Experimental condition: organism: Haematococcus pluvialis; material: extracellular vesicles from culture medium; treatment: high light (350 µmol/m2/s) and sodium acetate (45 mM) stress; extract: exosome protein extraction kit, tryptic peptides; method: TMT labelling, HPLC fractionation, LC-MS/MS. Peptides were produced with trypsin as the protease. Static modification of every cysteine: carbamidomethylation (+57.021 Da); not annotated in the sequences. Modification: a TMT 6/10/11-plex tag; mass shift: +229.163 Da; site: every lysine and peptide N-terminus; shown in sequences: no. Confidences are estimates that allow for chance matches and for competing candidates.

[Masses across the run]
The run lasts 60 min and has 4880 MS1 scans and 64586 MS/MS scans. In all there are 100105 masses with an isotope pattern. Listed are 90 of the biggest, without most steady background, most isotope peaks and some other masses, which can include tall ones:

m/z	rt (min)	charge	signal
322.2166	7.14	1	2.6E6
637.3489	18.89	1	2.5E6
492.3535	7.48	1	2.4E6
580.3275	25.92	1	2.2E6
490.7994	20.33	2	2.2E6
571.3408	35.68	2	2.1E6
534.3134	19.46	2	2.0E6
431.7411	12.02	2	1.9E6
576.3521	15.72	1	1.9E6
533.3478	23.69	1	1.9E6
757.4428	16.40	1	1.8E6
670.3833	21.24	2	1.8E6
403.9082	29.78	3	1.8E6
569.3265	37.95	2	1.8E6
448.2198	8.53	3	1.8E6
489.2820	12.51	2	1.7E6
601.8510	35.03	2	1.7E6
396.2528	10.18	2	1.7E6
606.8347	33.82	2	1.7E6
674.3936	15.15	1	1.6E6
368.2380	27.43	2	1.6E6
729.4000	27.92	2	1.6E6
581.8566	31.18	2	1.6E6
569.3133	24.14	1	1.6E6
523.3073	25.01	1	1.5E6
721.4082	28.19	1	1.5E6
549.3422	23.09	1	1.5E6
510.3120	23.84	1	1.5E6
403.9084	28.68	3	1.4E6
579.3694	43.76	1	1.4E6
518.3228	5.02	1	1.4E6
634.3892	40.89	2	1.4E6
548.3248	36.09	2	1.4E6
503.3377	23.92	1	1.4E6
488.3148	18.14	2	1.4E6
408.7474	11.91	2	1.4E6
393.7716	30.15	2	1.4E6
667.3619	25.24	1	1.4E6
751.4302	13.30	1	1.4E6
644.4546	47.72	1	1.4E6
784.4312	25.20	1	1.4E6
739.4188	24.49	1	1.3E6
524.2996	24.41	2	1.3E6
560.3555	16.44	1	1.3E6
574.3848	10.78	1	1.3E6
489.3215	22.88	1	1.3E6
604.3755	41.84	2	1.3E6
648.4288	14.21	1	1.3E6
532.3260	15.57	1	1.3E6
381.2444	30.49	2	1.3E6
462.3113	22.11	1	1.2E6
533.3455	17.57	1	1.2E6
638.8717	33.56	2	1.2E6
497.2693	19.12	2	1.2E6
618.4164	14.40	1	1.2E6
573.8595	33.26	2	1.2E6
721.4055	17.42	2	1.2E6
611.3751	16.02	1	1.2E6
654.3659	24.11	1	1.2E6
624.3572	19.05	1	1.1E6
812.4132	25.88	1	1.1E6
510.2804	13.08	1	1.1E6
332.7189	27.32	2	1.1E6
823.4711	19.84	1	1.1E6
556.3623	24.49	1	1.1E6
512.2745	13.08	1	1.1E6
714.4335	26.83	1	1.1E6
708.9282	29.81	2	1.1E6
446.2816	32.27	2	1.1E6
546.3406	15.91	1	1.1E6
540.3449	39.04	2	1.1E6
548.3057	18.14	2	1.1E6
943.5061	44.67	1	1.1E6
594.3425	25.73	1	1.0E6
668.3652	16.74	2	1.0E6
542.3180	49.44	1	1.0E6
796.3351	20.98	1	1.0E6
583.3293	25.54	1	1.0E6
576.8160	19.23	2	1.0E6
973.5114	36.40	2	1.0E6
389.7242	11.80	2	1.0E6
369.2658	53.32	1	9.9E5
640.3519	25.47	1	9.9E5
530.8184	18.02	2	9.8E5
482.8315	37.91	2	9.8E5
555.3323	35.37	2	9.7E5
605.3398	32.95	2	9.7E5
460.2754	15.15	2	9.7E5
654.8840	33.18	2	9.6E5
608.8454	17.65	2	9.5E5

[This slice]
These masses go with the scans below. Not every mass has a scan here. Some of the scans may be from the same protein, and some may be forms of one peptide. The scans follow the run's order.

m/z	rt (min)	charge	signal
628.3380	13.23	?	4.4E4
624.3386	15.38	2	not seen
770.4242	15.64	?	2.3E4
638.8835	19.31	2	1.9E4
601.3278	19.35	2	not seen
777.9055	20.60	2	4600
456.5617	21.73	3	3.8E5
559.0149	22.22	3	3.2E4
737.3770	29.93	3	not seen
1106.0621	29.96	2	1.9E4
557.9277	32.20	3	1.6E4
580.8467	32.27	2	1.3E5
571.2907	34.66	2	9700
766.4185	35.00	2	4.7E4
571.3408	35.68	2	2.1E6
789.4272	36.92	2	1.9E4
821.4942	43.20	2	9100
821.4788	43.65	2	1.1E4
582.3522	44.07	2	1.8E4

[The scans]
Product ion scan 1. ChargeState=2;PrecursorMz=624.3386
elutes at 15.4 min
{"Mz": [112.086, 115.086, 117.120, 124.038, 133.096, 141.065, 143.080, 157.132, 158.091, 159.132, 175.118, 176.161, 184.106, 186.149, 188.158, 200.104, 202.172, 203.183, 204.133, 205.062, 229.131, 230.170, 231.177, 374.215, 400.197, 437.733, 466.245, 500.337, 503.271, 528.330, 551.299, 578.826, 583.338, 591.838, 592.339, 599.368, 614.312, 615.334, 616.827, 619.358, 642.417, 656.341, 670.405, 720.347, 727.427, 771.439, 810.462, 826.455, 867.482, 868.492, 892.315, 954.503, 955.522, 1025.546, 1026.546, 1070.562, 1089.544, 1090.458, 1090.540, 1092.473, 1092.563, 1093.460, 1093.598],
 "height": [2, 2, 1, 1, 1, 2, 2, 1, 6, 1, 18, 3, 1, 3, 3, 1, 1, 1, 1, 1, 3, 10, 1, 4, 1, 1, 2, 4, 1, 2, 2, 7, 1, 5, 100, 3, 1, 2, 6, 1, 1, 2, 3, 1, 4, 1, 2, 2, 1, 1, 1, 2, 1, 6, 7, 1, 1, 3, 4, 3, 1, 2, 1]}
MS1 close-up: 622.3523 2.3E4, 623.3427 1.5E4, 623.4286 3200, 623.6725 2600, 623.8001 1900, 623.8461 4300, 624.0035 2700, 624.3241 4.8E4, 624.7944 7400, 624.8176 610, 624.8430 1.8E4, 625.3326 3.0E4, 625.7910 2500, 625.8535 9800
Possible sequences:
- GAGLAAGM[Oxidation]GAAR (99%)
Interpreted peaks:
m/z 112.09: R-17 immonium
m/z 158.09: y1-17
m/z 175.12: y1
m/z 229.13: y2-17
m/z 230.17: whole tag
m/z 374.22: y4
m/z 500.34: a4
m/z 528.33: b4
m/z 592.34: precursor-64^2
m/z 599.37: b5
m/z 615.33: precursor-18^2
m/z 656.34: y8-64
m/z 670.41: b6
m/z 720.35: y8
m/z 727.43: b7
m/z 810.46: b8-64
m/z 826.46: y10-64
m/z 867.48: b9-64

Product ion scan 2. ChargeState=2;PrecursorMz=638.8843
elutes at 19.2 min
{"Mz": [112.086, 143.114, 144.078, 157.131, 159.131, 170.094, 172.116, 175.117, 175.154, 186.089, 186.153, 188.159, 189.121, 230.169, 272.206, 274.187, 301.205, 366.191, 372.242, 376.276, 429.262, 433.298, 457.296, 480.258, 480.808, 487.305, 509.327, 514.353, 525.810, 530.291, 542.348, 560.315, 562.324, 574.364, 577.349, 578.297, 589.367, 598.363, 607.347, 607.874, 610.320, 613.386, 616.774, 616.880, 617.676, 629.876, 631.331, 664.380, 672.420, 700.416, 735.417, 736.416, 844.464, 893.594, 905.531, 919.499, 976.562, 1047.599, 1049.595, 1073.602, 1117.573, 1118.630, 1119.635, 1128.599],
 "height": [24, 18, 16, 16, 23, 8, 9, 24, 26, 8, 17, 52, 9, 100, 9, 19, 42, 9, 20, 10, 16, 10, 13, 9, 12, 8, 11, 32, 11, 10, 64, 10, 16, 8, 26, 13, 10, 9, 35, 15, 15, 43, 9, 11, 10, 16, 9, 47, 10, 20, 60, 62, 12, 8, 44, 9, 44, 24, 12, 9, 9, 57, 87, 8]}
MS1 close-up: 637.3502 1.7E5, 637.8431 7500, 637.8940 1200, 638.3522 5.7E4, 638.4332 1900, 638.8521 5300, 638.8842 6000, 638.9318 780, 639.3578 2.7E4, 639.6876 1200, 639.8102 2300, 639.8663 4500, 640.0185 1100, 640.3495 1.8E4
Possible sequences:
- AAGIASGSGK (99%)
Interpreted peaks:
m/z 230.17: whole tag
m/z 301.21: b1
m/z 372.24: b2
m/z 376.28: y1
m/z 429.26: b3
m/z 433.30: y2
m/z 514.35: a4
m/z 542.35: b4
m/z 560.32: y4-17
m/z 577.35: y4
m/z 613.39: b5
m/z 629.88: precursor-18^2
m/z 664.38: y5
m/z 672.42: a6
m/z 700.42: b6
m/z 735.42: y6
m/z 844.46: b8
m/z 905.53: y8
m/z 976.56: y9

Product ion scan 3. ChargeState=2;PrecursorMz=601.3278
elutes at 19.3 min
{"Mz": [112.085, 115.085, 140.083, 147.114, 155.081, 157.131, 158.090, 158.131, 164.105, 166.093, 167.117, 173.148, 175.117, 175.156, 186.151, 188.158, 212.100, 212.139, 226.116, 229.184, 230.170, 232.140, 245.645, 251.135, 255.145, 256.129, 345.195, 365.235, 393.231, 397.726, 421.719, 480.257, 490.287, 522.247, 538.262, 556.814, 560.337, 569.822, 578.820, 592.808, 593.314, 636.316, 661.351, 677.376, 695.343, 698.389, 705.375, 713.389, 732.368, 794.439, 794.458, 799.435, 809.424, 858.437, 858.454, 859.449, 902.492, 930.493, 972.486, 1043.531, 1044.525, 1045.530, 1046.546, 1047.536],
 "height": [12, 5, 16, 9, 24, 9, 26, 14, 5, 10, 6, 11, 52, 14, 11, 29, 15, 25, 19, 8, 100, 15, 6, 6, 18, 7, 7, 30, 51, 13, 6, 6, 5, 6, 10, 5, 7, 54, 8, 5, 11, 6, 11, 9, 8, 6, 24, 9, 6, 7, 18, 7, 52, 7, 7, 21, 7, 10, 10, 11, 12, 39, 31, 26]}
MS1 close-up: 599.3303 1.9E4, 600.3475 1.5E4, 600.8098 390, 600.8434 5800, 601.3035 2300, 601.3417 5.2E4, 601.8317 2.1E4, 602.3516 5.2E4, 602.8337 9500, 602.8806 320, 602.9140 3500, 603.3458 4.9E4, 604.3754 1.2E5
Possible sequences:
- YPNTPGAPR (99%)
Interpreted peaks:
m/z 158.09: y1-17
m/z 175.12: y1
m/z 226.12: int PGA
m/z 230.17: whole tag
m/z 255.15: y2-17
m/z 256.13: int TPG
m/z 365.24: a1
m/z 393.23: b1
m/z 480.26: y5-17
m/z 490.29: b2
m/z 538.26: int PNTPGA
m/z 592.81: precursor-17^2
m/z 677.38: a4
m/z 695.34: y7-17
m/z 705.38: b4
m/z 809.42: y8
m/z 859.45: b6
m/z 902.49: a7
m/z 930.49: b7

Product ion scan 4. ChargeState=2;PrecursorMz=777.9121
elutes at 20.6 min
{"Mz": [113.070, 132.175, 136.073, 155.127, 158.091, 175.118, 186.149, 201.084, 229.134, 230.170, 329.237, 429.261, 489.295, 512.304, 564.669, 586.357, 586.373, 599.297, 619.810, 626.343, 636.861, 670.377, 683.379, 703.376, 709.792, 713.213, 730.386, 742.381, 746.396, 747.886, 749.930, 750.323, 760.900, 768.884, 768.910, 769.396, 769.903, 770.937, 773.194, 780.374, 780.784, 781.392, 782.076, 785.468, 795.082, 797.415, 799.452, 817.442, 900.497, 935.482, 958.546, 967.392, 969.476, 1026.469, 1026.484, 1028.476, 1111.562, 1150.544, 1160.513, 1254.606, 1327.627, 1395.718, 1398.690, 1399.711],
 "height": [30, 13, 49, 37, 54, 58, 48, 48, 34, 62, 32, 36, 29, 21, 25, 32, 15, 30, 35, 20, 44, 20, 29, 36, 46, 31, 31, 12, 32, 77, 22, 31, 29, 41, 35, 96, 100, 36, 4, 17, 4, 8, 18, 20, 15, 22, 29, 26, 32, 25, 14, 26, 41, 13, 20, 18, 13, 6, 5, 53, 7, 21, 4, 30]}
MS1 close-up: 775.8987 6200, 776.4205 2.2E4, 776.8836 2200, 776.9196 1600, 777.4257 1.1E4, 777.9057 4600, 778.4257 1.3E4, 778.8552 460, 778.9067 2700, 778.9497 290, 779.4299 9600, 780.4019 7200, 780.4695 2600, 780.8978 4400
Possible sequences: not identified

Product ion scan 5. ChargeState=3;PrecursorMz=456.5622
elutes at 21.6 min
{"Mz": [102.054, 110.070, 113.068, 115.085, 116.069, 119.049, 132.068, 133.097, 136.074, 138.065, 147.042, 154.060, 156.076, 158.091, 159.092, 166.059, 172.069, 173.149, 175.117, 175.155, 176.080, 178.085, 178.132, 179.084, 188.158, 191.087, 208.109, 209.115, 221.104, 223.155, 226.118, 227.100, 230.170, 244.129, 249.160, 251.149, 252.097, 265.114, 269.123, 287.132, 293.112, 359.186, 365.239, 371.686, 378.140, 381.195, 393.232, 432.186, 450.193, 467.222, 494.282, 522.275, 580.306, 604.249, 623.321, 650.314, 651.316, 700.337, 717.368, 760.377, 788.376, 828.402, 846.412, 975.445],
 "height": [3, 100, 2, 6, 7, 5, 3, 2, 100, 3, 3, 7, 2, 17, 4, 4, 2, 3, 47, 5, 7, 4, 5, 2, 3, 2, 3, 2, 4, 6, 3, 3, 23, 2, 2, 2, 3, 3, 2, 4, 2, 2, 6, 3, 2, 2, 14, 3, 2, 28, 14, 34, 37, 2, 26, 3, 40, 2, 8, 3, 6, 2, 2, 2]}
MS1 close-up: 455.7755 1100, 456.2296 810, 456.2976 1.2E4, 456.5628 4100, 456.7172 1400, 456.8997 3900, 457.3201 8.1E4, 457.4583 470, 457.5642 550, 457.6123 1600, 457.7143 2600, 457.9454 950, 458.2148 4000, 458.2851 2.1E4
Possible sequences:
- YEEHLYER (99%)
Interpreted peaks:
m/z 102.05: E immonium
m/z 110.07: H immonium
m/z 136.07: Y immonium
m/z 158.09: y1-17
m/z 159.09: y1-17 iso1
m/z 175.12: y1
m/z 223.16: int HL-28
m/z 230.17: whole tag
m/z 251.15: int HL
m/z 287.13: y2-17
m/z 293.11: int YE
m/z 359.19: y5^2
m/z 365.24: a1
m/z 393.23: b1
m/z 450.19: y3-17
m/z 467.22: y3
m/z 494.28: a2
m/z 522.28: b2
m/z 580.31: y4
m/z 623.32: a3
m/z 651.32: b3
m/z 700.34: y5-17
m/z 717.37: y5
m/z 760.38: a4
m/z 788.38: b4
m/z 828.40: y6-18
m/z 846.41: y6
m/z 975.45: y7

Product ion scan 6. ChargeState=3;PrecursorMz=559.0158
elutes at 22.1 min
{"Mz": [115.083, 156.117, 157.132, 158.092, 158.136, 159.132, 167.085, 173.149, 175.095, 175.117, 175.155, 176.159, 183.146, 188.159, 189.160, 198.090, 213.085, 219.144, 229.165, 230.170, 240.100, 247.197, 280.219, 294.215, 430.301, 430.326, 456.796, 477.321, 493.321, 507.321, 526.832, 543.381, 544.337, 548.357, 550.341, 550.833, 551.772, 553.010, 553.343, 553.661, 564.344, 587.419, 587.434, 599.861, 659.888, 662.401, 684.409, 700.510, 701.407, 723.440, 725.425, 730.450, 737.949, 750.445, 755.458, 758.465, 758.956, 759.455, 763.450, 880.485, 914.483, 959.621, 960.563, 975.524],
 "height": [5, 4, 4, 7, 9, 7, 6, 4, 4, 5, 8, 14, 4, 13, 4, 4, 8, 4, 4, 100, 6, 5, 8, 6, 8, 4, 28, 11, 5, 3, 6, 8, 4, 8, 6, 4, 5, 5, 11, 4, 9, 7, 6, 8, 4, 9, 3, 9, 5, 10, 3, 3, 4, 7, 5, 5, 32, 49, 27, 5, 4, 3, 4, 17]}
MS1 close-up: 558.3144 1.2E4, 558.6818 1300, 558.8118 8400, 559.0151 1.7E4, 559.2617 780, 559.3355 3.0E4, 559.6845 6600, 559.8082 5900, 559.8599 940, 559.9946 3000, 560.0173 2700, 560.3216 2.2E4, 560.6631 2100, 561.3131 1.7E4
Possible sequences:
- KLPDTNATK (99%)
Interpreted peaks:
m/z 230.17: whole tag
m/z 294.22: b1^2
m/z 456.80: b4^2
m/z 477.32: y2
m/z 507.32: b5^2
m/z 548.36: y3
m/z 553.01: precursor-18^3
m/z 553.34: precursor-17^3
m/z 564.34: b6^2
m/z 587.43: b1
m/z 599.86: b7^2
m/z 662.40: y4
m/z 700.51: b2
m/z 763.45: y5
m/z 975.52: y7

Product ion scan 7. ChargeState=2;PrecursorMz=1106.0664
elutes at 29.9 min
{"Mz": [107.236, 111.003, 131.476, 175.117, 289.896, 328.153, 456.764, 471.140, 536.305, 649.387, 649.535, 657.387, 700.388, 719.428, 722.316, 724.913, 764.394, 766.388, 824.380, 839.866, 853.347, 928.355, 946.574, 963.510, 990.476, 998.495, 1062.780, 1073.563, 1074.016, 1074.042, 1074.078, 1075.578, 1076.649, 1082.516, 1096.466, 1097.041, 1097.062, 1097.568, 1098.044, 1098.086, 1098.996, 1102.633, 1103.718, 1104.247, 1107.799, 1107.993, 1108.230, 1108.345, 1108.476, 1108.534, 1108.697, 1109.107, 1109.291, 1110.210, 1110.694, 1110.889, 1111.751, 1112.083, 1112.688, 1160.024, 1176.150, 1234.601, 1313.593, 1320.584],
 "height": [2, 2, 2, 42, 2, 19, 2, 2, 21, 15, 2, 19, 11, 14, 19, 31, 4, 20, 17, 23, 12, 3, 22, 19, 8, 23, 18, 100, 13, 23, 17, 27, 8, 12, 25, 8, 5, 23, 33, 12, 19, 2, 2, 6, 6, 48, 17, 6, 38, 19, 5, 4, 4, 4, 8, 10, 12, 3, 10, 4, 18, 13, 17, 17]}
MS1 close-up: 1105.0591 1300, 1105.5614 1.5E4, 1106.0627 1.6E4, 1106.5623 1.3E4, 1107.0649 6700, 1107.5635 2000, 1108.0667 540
Possible sequences:
- TM[Oxidation]TGQPENSEGIALCK selected as M+1 (40%)
Interpreted peaks:
m/z 536.31: y2
m/z 649.39: y3
m/z 764.39: b5
m/z 990.48: b7
m/z 1073.56: precursor-64^2
m/z 1097.04: precursor-17^2
m/z 1320.58: b10

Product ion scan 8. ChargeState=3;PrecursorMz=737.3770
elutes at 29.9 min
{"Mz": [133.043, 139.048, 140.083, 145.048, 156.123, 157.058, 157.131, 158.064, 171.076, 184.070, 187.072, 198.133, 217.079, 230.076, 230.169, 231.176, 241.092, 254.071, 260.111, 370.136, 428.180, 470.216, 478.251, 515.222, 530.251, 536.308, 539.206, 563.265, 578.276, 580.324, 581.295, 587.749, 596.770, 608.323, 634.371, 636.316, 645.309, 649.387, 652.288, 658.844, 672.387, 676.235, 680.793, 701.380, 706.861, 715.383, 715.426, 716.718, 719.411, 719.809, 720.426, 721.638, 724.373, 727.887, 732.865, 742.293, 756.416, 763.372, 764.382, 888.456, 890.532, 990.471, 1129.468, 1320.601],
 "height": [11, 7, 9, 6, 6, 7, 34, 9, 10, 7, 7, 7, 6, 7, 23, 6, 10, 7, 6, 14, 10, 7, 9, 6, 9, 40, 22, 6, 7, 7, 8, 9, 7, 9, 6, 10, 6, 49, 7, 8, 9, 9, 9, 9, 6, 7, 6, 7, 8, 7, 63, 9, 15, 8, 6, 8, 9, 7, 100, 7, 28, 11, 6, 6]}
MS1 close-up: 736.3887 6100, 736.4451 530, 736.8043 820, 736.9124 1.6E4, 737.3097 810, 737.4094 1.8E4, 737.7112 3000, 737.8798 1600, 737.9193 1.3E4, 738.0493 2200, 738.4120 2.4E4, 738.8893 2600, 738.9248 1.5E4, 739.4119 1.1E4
Possible sequences:
- TM[Oxidation]TGQPENSEGIALCK (99%)
Interpreted peaks:
m/z 133.04: C(cam) immonium
m/z 230.17: whole tag
m/z 478.25: b2
m/z 536.31: y2
m/z 608.32: a4
m/z 636.32: b4
m/z 649.39: y3
m/z 720.43: y4
m/z 764.38: b5
m/z 890.53: y6
m/z 990.47: b7
m/z 1320.60: b10

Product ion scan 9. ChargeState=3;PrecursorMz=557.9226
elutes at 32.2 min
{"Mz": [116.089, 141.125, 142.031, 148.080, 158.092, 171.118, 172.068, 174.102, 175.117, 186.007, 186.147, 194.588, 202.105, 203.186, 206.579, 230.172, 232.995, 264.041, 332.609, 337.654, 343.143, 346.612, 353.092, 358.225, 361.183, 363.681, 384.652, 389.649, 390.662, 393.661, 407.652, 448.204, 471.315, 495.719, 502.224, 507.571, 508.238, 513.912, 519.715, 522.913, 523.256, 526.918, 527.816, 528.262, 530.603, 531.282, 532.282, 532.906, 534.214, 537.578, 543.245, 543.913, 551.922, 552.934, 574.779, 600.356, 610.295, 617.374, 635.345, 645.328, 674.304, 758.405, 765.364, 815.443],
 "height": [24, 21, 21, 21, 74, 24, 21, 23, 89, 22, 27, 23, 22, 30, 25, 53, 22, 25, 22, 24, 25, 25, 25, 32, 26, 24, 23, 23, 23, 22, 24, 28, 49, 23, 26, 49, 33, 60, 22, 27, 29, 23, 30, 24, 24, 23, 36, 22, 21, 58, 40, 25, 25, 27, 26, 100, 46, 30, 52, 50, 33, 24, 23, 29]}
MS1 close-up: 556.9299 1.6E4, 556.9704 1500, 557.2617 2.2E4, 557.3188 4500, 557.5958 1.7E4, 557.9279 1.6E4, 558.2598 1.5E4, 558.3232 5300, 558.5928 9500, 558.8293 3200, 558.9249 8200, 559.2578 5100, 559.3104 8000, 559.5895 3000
Possible sequences: no confident match

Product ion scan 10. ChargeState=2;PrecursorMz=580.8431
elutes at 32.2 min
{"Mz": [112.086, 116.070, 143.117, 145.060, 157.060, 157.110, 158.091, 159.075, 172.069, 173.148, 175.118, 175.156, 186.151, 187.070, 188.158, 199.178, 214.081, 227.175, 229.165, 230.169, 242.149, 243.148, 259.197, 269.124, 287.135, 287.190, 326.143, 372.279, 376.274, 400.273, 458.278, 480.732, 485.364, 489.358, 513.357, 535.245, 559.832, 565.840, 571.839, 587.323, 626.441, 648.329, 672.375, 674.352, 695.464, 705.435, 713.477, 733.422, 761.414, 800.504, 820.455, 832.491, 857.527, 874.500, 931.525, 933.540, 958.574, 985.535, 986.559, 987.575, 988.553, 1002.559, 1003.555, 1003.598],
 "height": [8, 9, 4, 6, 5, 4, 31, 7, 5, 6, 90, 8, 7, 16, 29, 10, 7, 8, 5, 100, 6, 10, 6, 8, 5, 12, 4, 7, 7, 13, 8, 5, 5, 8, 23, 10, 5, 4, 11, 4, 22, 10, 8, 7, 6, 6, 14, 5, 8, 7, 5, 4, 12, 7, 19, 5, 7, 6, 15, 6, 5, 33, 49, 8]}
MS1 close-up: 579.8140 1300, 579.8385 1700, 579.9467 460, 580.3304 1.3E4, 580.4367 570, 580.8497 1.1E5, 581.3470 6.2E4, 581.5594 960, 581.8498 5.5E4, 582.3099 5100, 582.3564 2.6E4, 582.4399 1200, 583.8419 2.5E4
Possible sequences:
- GLLLSSGER (99%)
Interpreted peaks:
m/z 112.09: R-17 immonium
m/z 158.09: y1-17
m/z 175.12: y1
m/z 230.17: whole tag
m/z 259.20: a1
m/z 287.14: y2-17
m/z 287.19: b1
m/z 372.28: a2
m/z 400.27: b2
m/z 485.36: a3
m/z 513.36: b3
m/z 535.25: y5
m/z 571.84: precursor-18^2
m/z 626.44: b4
m/z 648.33: y6
m/z 695.46: b5-18
m/z 713.48: b5
m/z 761.41: y7
m/z 800.50: b6
m/z 857.53: b7
m/z 874.50: y8
m/z 958.57: a8
m/z 986.56: b8

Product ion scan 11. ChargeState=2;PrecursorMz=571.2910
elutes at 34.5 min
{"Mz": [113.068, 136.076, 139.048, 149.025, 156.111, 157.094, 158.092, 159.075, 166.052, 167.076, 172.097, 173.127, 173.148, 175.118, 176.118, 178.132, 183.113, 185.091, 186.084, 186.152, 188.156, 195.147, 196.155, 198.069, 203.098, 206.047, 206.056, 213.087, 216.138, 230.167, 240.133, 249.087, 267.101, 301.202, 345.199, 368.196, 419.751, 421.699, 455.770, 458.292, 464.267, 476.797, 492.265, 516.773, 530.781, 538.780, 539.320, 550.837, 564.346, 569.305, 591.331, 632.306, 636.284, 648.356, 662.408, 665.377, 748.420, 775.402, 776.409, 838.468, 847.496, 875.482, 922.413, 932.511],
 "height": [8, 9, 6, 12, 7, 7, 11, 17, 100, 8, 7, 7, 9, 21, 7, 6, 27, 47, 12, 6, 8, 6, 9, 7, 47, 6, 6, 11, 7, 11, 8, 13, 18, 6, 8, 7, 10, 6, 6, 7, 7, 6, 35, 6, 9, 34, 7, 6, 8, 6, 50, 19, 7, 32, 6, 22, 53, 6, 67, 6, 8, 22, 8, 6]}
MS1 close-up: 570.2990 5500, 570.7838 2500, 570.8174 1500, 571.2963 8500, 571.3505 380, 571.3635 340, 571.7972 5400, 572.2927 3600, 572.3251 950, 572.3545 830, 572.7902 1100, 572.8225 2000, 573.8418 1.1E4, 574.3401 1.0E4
Possible sequences:
- DFVGQVTM[Oxidation] (99%)
Interpreted peaks:
m/z 166.05: y1
m/z 249.09: y2-18
m/z 267.10: y2
m/z 345.20: b1
m/z 464.27: a2
m/z 492.27: b2
m/z 591.33: b3
m/z 632.31: y6-18
m/z 648.36: b4
m/z 748.42: a5
m/z 776.41: b5
m/z 875.48: b6

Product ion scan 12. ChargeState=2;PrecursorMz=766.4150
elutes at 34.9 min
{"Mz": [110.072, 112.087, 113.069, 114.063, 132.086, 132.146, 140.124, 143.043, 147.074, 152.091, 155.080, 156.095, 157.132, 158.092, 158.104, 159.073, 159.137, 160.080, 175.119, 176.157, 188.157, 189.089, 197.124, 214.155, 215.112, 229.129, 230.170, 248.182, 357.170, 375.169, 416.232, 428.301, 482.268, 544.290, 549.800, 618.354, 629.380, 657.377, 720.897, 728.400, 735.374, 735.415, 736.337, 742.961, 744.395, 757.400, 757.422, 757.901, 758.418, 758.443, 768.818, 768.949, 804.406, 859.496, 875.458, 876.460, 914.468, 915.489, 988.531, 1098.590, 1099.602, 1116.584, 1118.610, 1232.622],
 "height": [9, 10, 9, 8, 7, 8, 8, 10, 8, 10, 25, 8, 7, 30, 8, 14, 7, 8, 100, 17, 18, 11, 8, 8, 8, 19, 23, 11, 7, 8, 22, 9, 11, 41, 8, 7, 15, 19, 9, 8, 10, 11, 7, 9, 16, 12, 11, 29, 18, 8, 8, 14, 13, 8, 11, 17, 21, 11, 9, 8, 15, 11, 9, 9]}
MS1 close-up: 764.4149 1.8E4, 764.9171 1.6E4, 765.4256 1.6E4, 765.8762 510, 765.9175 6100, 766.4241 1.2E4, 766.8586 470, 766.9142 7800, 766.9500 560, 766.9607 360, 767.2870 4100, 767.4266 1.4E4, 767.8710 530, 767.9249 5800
Possible sequences:
- ADQLAGELATSAR (99%)
Interpreted peaks:
m/z 112.09: R-17 immonium
m/z 158.09: y1-17
m/z 159.07: int SA
m/z 175.12: y1
m/z 229.13: y2-17
m/z 230.17: whole tag
m/z 416.23: b2
m/z 544.29: b3
m/z 549.80: y11-18^2
m/z 618.35: y6
m/z 629.38: a4
m/z 657.38: b4
m/z 728.40: b5
m/z 757.42: precursor-18^2
m/z 757.90: precursor-17^2
m/z 804.41: y8
m/z 875.46: y9
m/z 914.47: b7
m/z 988.53: y10
m/z 1098.59: b9
m/z 1116.58: y11

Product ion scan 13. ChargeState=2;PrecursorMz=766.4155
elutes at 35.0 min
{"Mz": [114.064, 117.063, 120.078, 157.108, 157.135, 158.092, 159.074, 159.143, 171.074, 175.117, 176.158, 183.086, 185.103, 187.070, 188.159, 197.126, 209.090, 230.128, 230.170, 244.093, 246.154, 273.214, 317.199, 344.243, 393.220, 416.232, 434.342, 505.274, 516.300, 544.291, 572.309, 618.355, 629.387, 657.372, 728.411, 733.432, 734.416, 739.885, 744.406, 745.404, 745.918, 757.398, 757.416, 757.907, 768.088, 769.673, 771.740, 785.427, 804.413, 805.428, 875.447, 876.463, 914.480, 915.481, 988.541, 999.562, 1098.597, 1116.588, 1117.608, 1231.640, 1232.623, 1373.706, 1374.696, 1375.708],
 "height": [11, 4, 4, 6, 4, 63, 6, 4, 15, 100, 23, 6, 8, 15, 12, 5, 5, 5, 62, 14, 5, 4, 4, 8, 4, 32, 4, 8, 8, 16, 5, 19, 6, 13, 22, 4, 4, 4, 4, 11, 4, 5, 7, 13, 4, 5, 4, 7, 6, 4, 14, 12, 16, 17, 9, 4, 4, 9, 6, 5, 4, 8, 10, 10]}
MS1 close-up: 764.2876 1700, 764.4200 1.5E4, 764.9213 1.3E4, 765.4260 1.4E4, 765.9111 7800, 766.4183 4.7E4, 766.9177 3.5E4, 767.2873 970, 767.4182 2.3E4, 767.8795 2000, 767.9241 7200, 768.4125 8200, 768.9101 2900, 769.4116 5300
Same precursor as scan 12 and at about the same time. The peaks in common include scan 12's b7, b9, y1, y6, y8, y9, y10 and y11.
Possible sequences:
- ADQLAGELATSAR (99%)
Interpreted peaks:
m/z 157.11: y1-18
m/z 158.09: y1-17
m/z 159.07: int SA
m/z 175.12: y1
m/z 187.07: int GE
m/z 230.17: whole tag
m/z 244.09: int DQ
m/z 246.15: y2
m/z 273.21: a1
m/z 416.23: b2
m/z 505.27: y5
m/z 516.30: a3
m/z 544.29: b3
m/z 618.36: y6
m/z 657.37: b4
m/z 728.41: b5
m/z 757.42: precursor-18^2
m/z 757.91: precursor-17^2
m/z 785.43: b6
m/z 804.41: y8
m/z 875.45: y9
m/z 914.48: b7
m/z 915.48: b7 iso1
m/z 988.54: y10
m/z 1098.60: b9
m/z 1116.59: y11
m/z 1231.64: y12

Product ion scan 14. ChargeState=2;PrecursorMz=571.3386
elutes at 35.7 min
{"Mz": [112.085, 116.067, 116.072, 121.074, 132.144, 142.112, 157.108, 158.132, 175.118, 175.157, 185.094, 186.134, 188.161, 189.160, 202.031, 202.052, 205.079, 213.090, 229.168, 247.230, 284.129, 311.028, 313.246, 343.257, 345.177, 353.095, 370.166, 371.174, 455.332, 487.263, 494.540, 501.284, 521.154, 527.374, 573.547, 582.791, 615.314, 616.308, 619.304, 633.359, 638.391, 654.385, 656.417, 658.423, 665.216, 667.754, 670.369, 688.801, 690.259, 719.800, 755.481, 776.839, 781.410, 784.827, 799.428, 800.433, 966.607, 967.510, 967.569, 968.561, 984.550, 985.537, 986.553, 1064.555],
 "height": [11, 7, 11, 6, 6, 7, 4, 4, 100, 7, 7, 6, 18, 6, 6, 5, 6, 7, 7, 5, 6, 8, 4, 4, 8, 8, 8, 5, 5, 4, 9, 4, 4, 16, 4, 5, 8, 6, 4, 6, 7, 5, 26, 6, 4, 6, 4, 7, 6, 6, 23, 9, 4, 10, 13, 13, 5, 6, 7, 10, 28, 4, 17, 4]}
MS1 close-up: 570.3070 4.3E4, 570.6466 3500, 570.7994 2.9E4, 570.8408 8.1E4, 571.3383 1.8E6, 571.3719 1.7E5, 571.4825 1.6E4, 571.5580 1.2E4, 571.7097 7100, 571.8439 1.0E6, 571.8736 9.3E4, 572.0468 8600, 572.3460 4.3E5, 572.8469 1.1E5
Possible sequences: no confident match

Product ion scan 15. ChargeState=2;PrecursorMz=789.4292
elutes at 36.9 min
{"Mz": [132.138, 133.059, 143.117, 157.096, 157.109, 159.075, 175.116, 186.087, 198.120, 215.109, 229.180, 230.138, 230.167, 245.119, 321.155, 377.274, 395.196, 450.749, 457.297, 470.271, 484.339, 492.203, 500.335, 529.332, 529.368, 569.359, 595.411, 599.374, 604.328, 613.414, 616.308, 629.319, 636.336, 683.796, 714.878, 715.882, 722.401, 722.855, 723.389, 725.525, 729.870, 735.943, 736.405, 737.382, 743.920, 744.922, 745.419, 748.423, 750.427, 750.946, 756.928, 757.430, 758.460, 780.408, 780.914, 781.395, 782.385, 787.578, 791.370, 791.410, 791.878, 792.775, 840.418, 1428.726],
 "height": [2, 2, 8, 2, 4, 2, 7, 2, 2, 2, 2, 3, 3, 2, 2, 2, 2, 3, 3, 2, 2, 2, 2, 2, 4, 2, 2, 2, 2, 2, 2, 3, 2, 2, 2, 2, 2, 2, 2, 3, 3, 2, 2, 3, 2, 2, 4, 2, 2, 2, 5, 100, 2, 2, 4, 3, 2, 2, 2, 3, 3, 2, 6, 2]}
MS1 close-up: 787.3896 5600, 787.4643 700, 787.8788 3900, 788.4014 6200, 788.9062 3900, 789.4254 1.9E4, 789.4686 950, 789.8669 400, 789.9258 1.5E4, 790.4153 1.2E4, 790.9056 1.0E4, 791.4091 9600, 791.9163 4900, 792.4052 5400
Possible sequences:
- LNAAM[Oxidation]SLGLEASR (35%)
Interpreted peaks:
m/z 157.11: y1-18
m/z 175.12: y1
m/z 457.30: b2
m/z 500.34: a3
m/z 599.37: b4
m/z 745.42: y7
m/z 757.43: precursor-64^2
m/z 780.91: precursor-17^2

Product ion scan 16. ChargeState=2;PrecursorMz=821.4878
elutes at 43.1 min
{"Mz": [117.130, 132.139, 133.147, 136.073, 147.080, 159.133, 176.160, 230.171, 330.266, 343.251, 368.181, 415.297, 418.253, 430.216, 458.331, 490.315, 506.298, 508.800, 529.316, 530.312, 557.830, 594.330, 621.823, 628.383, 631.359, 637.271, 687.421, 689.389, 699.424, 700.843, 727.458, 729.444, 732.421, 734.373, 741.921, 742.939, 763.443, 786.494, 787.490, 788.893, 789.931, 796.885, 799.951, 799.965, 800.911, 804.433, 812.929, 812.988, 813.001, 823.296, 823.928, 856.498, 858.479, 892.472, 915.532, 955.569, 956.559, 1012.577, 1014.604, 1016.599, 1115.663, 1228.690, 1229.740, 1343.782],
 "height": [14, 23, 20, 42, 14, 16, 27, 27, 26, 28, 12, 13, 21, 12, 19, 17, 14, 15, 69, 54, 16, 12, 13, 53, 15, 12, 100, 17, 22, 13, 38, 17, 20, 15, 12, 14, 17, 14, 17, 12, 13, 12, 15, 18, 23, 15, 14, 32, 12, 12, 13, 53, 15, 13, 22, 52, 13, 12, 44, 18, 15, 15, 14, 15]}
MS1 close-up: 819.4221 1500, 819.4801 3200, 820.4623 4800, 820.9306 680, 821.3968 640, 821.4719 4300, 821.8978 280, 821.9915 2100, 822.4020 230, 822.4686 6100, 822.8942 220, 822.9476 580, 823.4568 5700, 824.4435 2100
Possible sequences:
- IADVVEVPVDK (99%)
Interpreted peaks:
m/z 230.17: whole tag
m/z 343.25: b1
m/z 529.32: b3
m/z 628.38: b4
m/z 687.42: y4
m/z 727.46: b5
m/z 786.49: y5
m/z 812.99: precursor-17^2
m/z 856.50: b6
m/z 915.53: y6
m/z 955.57: b7
m/z 1014.60: y7
m/z 1228.69: y9

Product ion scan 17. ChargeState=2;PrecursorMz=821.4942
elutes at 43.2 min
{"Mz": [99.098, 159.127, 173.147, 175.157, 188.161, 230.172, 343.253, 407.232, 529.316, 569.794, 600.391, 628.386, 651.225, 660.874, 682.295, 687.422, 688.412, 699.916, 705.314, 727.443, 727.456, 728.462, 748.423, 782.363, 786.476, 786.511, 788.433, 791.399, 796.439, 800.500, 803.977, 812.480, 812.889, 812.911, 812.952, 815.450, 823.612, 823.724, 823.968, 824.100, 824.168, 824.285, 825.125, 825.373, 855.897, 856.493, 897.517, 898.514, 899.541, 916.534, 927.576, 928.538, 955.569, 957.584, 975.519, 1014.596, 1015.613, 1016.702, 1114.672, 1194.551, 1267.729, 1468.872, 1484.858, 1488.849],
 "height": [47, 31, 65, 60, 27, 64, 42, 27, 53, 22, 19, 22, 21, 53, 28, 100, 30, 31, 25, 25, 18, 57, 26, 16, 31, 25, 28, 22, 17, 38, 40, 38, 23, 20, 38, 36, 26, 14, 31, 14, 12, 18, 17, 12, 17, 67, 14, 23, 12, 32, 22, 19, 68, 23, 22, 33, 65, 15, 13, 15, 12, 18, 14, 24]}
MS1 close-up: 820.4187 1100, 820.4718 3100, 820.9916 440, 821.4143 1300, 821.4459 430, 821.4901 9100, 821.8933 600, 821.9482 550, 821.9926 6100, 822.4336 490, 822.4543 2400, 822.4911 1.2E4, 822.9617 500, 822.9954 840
The same precursor as scan 16 and at about the same time. Recurring here: that scan's b1, b3, b4, b5, b6, b7, y4 and y7.
Possible sequences:
- IADVVEVPVDK (99%)
Interpreted peaks:
m/z 230.17: whole tag
m/z 343.25: b1
m/z 529.32: b3
m/z 600.39: a4
m/z 628.39: b4
m/z 687.42: y4
m/z 727.46: b5
m/z 812.48: precursor-18^2
m/z 856.49: b6
m/z 897.52: y6-18
m/z 898.51: y6-17
m/z 955.57: b7
m/z 1014.60: y7

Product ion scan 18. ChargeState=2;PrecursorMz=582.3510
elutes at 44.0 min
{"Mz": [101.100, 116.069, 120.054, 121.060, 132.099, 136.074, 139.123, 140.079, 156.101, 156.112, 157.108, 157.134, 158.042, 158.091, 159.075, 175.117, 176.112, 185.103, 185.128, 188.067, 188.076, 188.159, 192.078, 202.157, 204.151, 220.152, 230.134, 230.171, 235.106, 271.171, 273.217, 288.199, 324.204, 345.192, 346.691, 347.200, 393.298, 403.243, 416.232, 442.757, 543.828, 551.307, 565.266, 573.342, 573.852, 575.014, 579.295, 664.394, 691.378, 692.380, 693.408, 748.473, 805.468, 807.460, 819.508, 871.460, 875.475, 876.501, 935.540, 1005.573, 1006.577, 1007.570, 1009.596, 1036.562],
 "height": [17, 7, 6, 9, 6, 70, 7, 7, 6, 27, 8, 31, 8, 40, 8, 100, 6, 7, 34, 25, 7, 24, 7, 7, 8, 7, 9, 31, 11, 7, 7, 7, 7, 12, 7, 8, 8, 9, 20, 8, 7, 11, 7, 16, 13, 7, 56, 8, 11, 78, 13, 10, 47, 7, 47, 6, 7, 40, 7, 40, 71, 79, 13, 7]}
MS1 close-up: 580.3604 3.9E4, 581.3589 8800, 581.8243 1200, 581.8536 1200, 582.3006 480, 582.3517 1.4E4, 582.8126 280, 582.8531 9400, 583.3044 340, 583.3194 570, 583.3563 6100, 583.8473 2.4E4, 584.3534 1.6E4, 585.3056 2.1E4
Possible sequences:
- DAYLLALR (99%)
Interpreted peaks:
m/z 136.07: Y immonium
m/z 157.11: y1-18
m/z 157.13: int LA-28
m/z 158.09: y1-17
m/z 175.12: y1
m/z 185.13: int LA
m/z 230.17: whole tag
m/z 235.11: int AY
m/z 271.17: y2-17
m/z 288.20: y2
m/z 345.19: b1
m/z 416.23: b2
m/z 551.31: a3
m/z 573.34: precursor-18^2
m/z 579.30: b3
m/z 692.38: b4
m/z 748.47: y6
m/z 805.47: b5
m/z 819.51: y7
m/z 876.50: b6

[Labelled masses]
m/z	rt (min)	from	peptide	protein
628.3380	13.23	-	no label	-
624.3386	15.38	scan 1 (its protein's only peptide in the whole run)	GAGLAAGM[Oxidation]GAAR	Uncharacterized protein (A0A6A0A832) (rests on one peptide)
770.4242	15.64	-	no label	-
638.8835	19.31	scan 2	AAGIASGSGK	50S ribosomal protein L11 (A0A6A0AF07)
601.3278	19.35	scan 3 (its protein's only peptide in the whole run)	YPNTPGAPR	Pept_C1 domain-containing protein (A0A6A0A4B6) (rests on one peptide)
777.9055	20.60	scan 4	no label	-
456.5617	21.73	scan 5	YEEHLYER	Glutathione S-transferase class-mu 26 kDa isozyme (P08515)
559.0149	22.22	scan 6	KLPDTNATK	50S ribosomal protein L11 (A0A6A0AF07)
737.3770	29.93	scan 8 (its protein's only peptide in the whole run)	TM[Oxidation]TGQPENSEGIALCK	Uncharacterized protein (A0A699ZMS7) (rests on one peptide)
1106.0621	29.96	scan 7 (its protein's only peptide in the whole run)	TM[Oxidation]TGQPENSEGIALCK selected as M+1 (only a guess)	Uncharacterized protein (A0A699ZMS7), if the peptide is right (rests on one peptide)
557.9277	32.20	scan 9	no label	-
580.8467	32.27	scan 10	GLLLSSGER	TOG domain-containing protein (A0A6A0AKR1)
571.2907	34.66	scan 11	DFVGQVTM[Oxidation]	50S ribosomal protein L11 (A0A6A0AF07)
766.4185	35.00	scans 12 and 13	ADQLAGELATSAR	TOG domain-containing protein (A0A6A0AKR1)
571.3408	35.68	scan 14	no label	-
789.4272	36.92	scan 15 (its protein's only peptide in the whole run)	LNAAM[Oxidation]SLGLEASR (only a guess)	Uncharacterized protein (A0A699Z7I8), if the peptide is right (rests on one peptide)
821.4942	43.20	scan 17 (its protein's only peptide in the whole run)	IADVVEVPVDK	Uncharacterized protein (A0A699Z0U3) (rests on one peptide)
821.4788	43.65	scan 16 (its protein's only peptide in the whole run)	IADVVEVPVDK	Uncharacterized protein (A0A699Z0U3) (rests on one peptide)
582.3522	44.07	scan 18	DAYLLALR	TOG domain-containing protein (A0A6A0AKR1)

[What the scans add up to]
- Scans 2, 6 and 11: 3 peptides of 50S ribosomal protein L11 (HaLaN_29790, A0A6A0AF07, Haematococcus lacustris). These scans cover residues 47-56, 60-67 and 77-85 of its 221 residues.
- Scans 10, 12, 13 and 18: 3 peptides of TOG domain-containing protein (HaLaN_32893, A0A6A0AKR1, Haematococcus lacustris). These scans cover residues 60-72 and 80-96 of its 128 residues.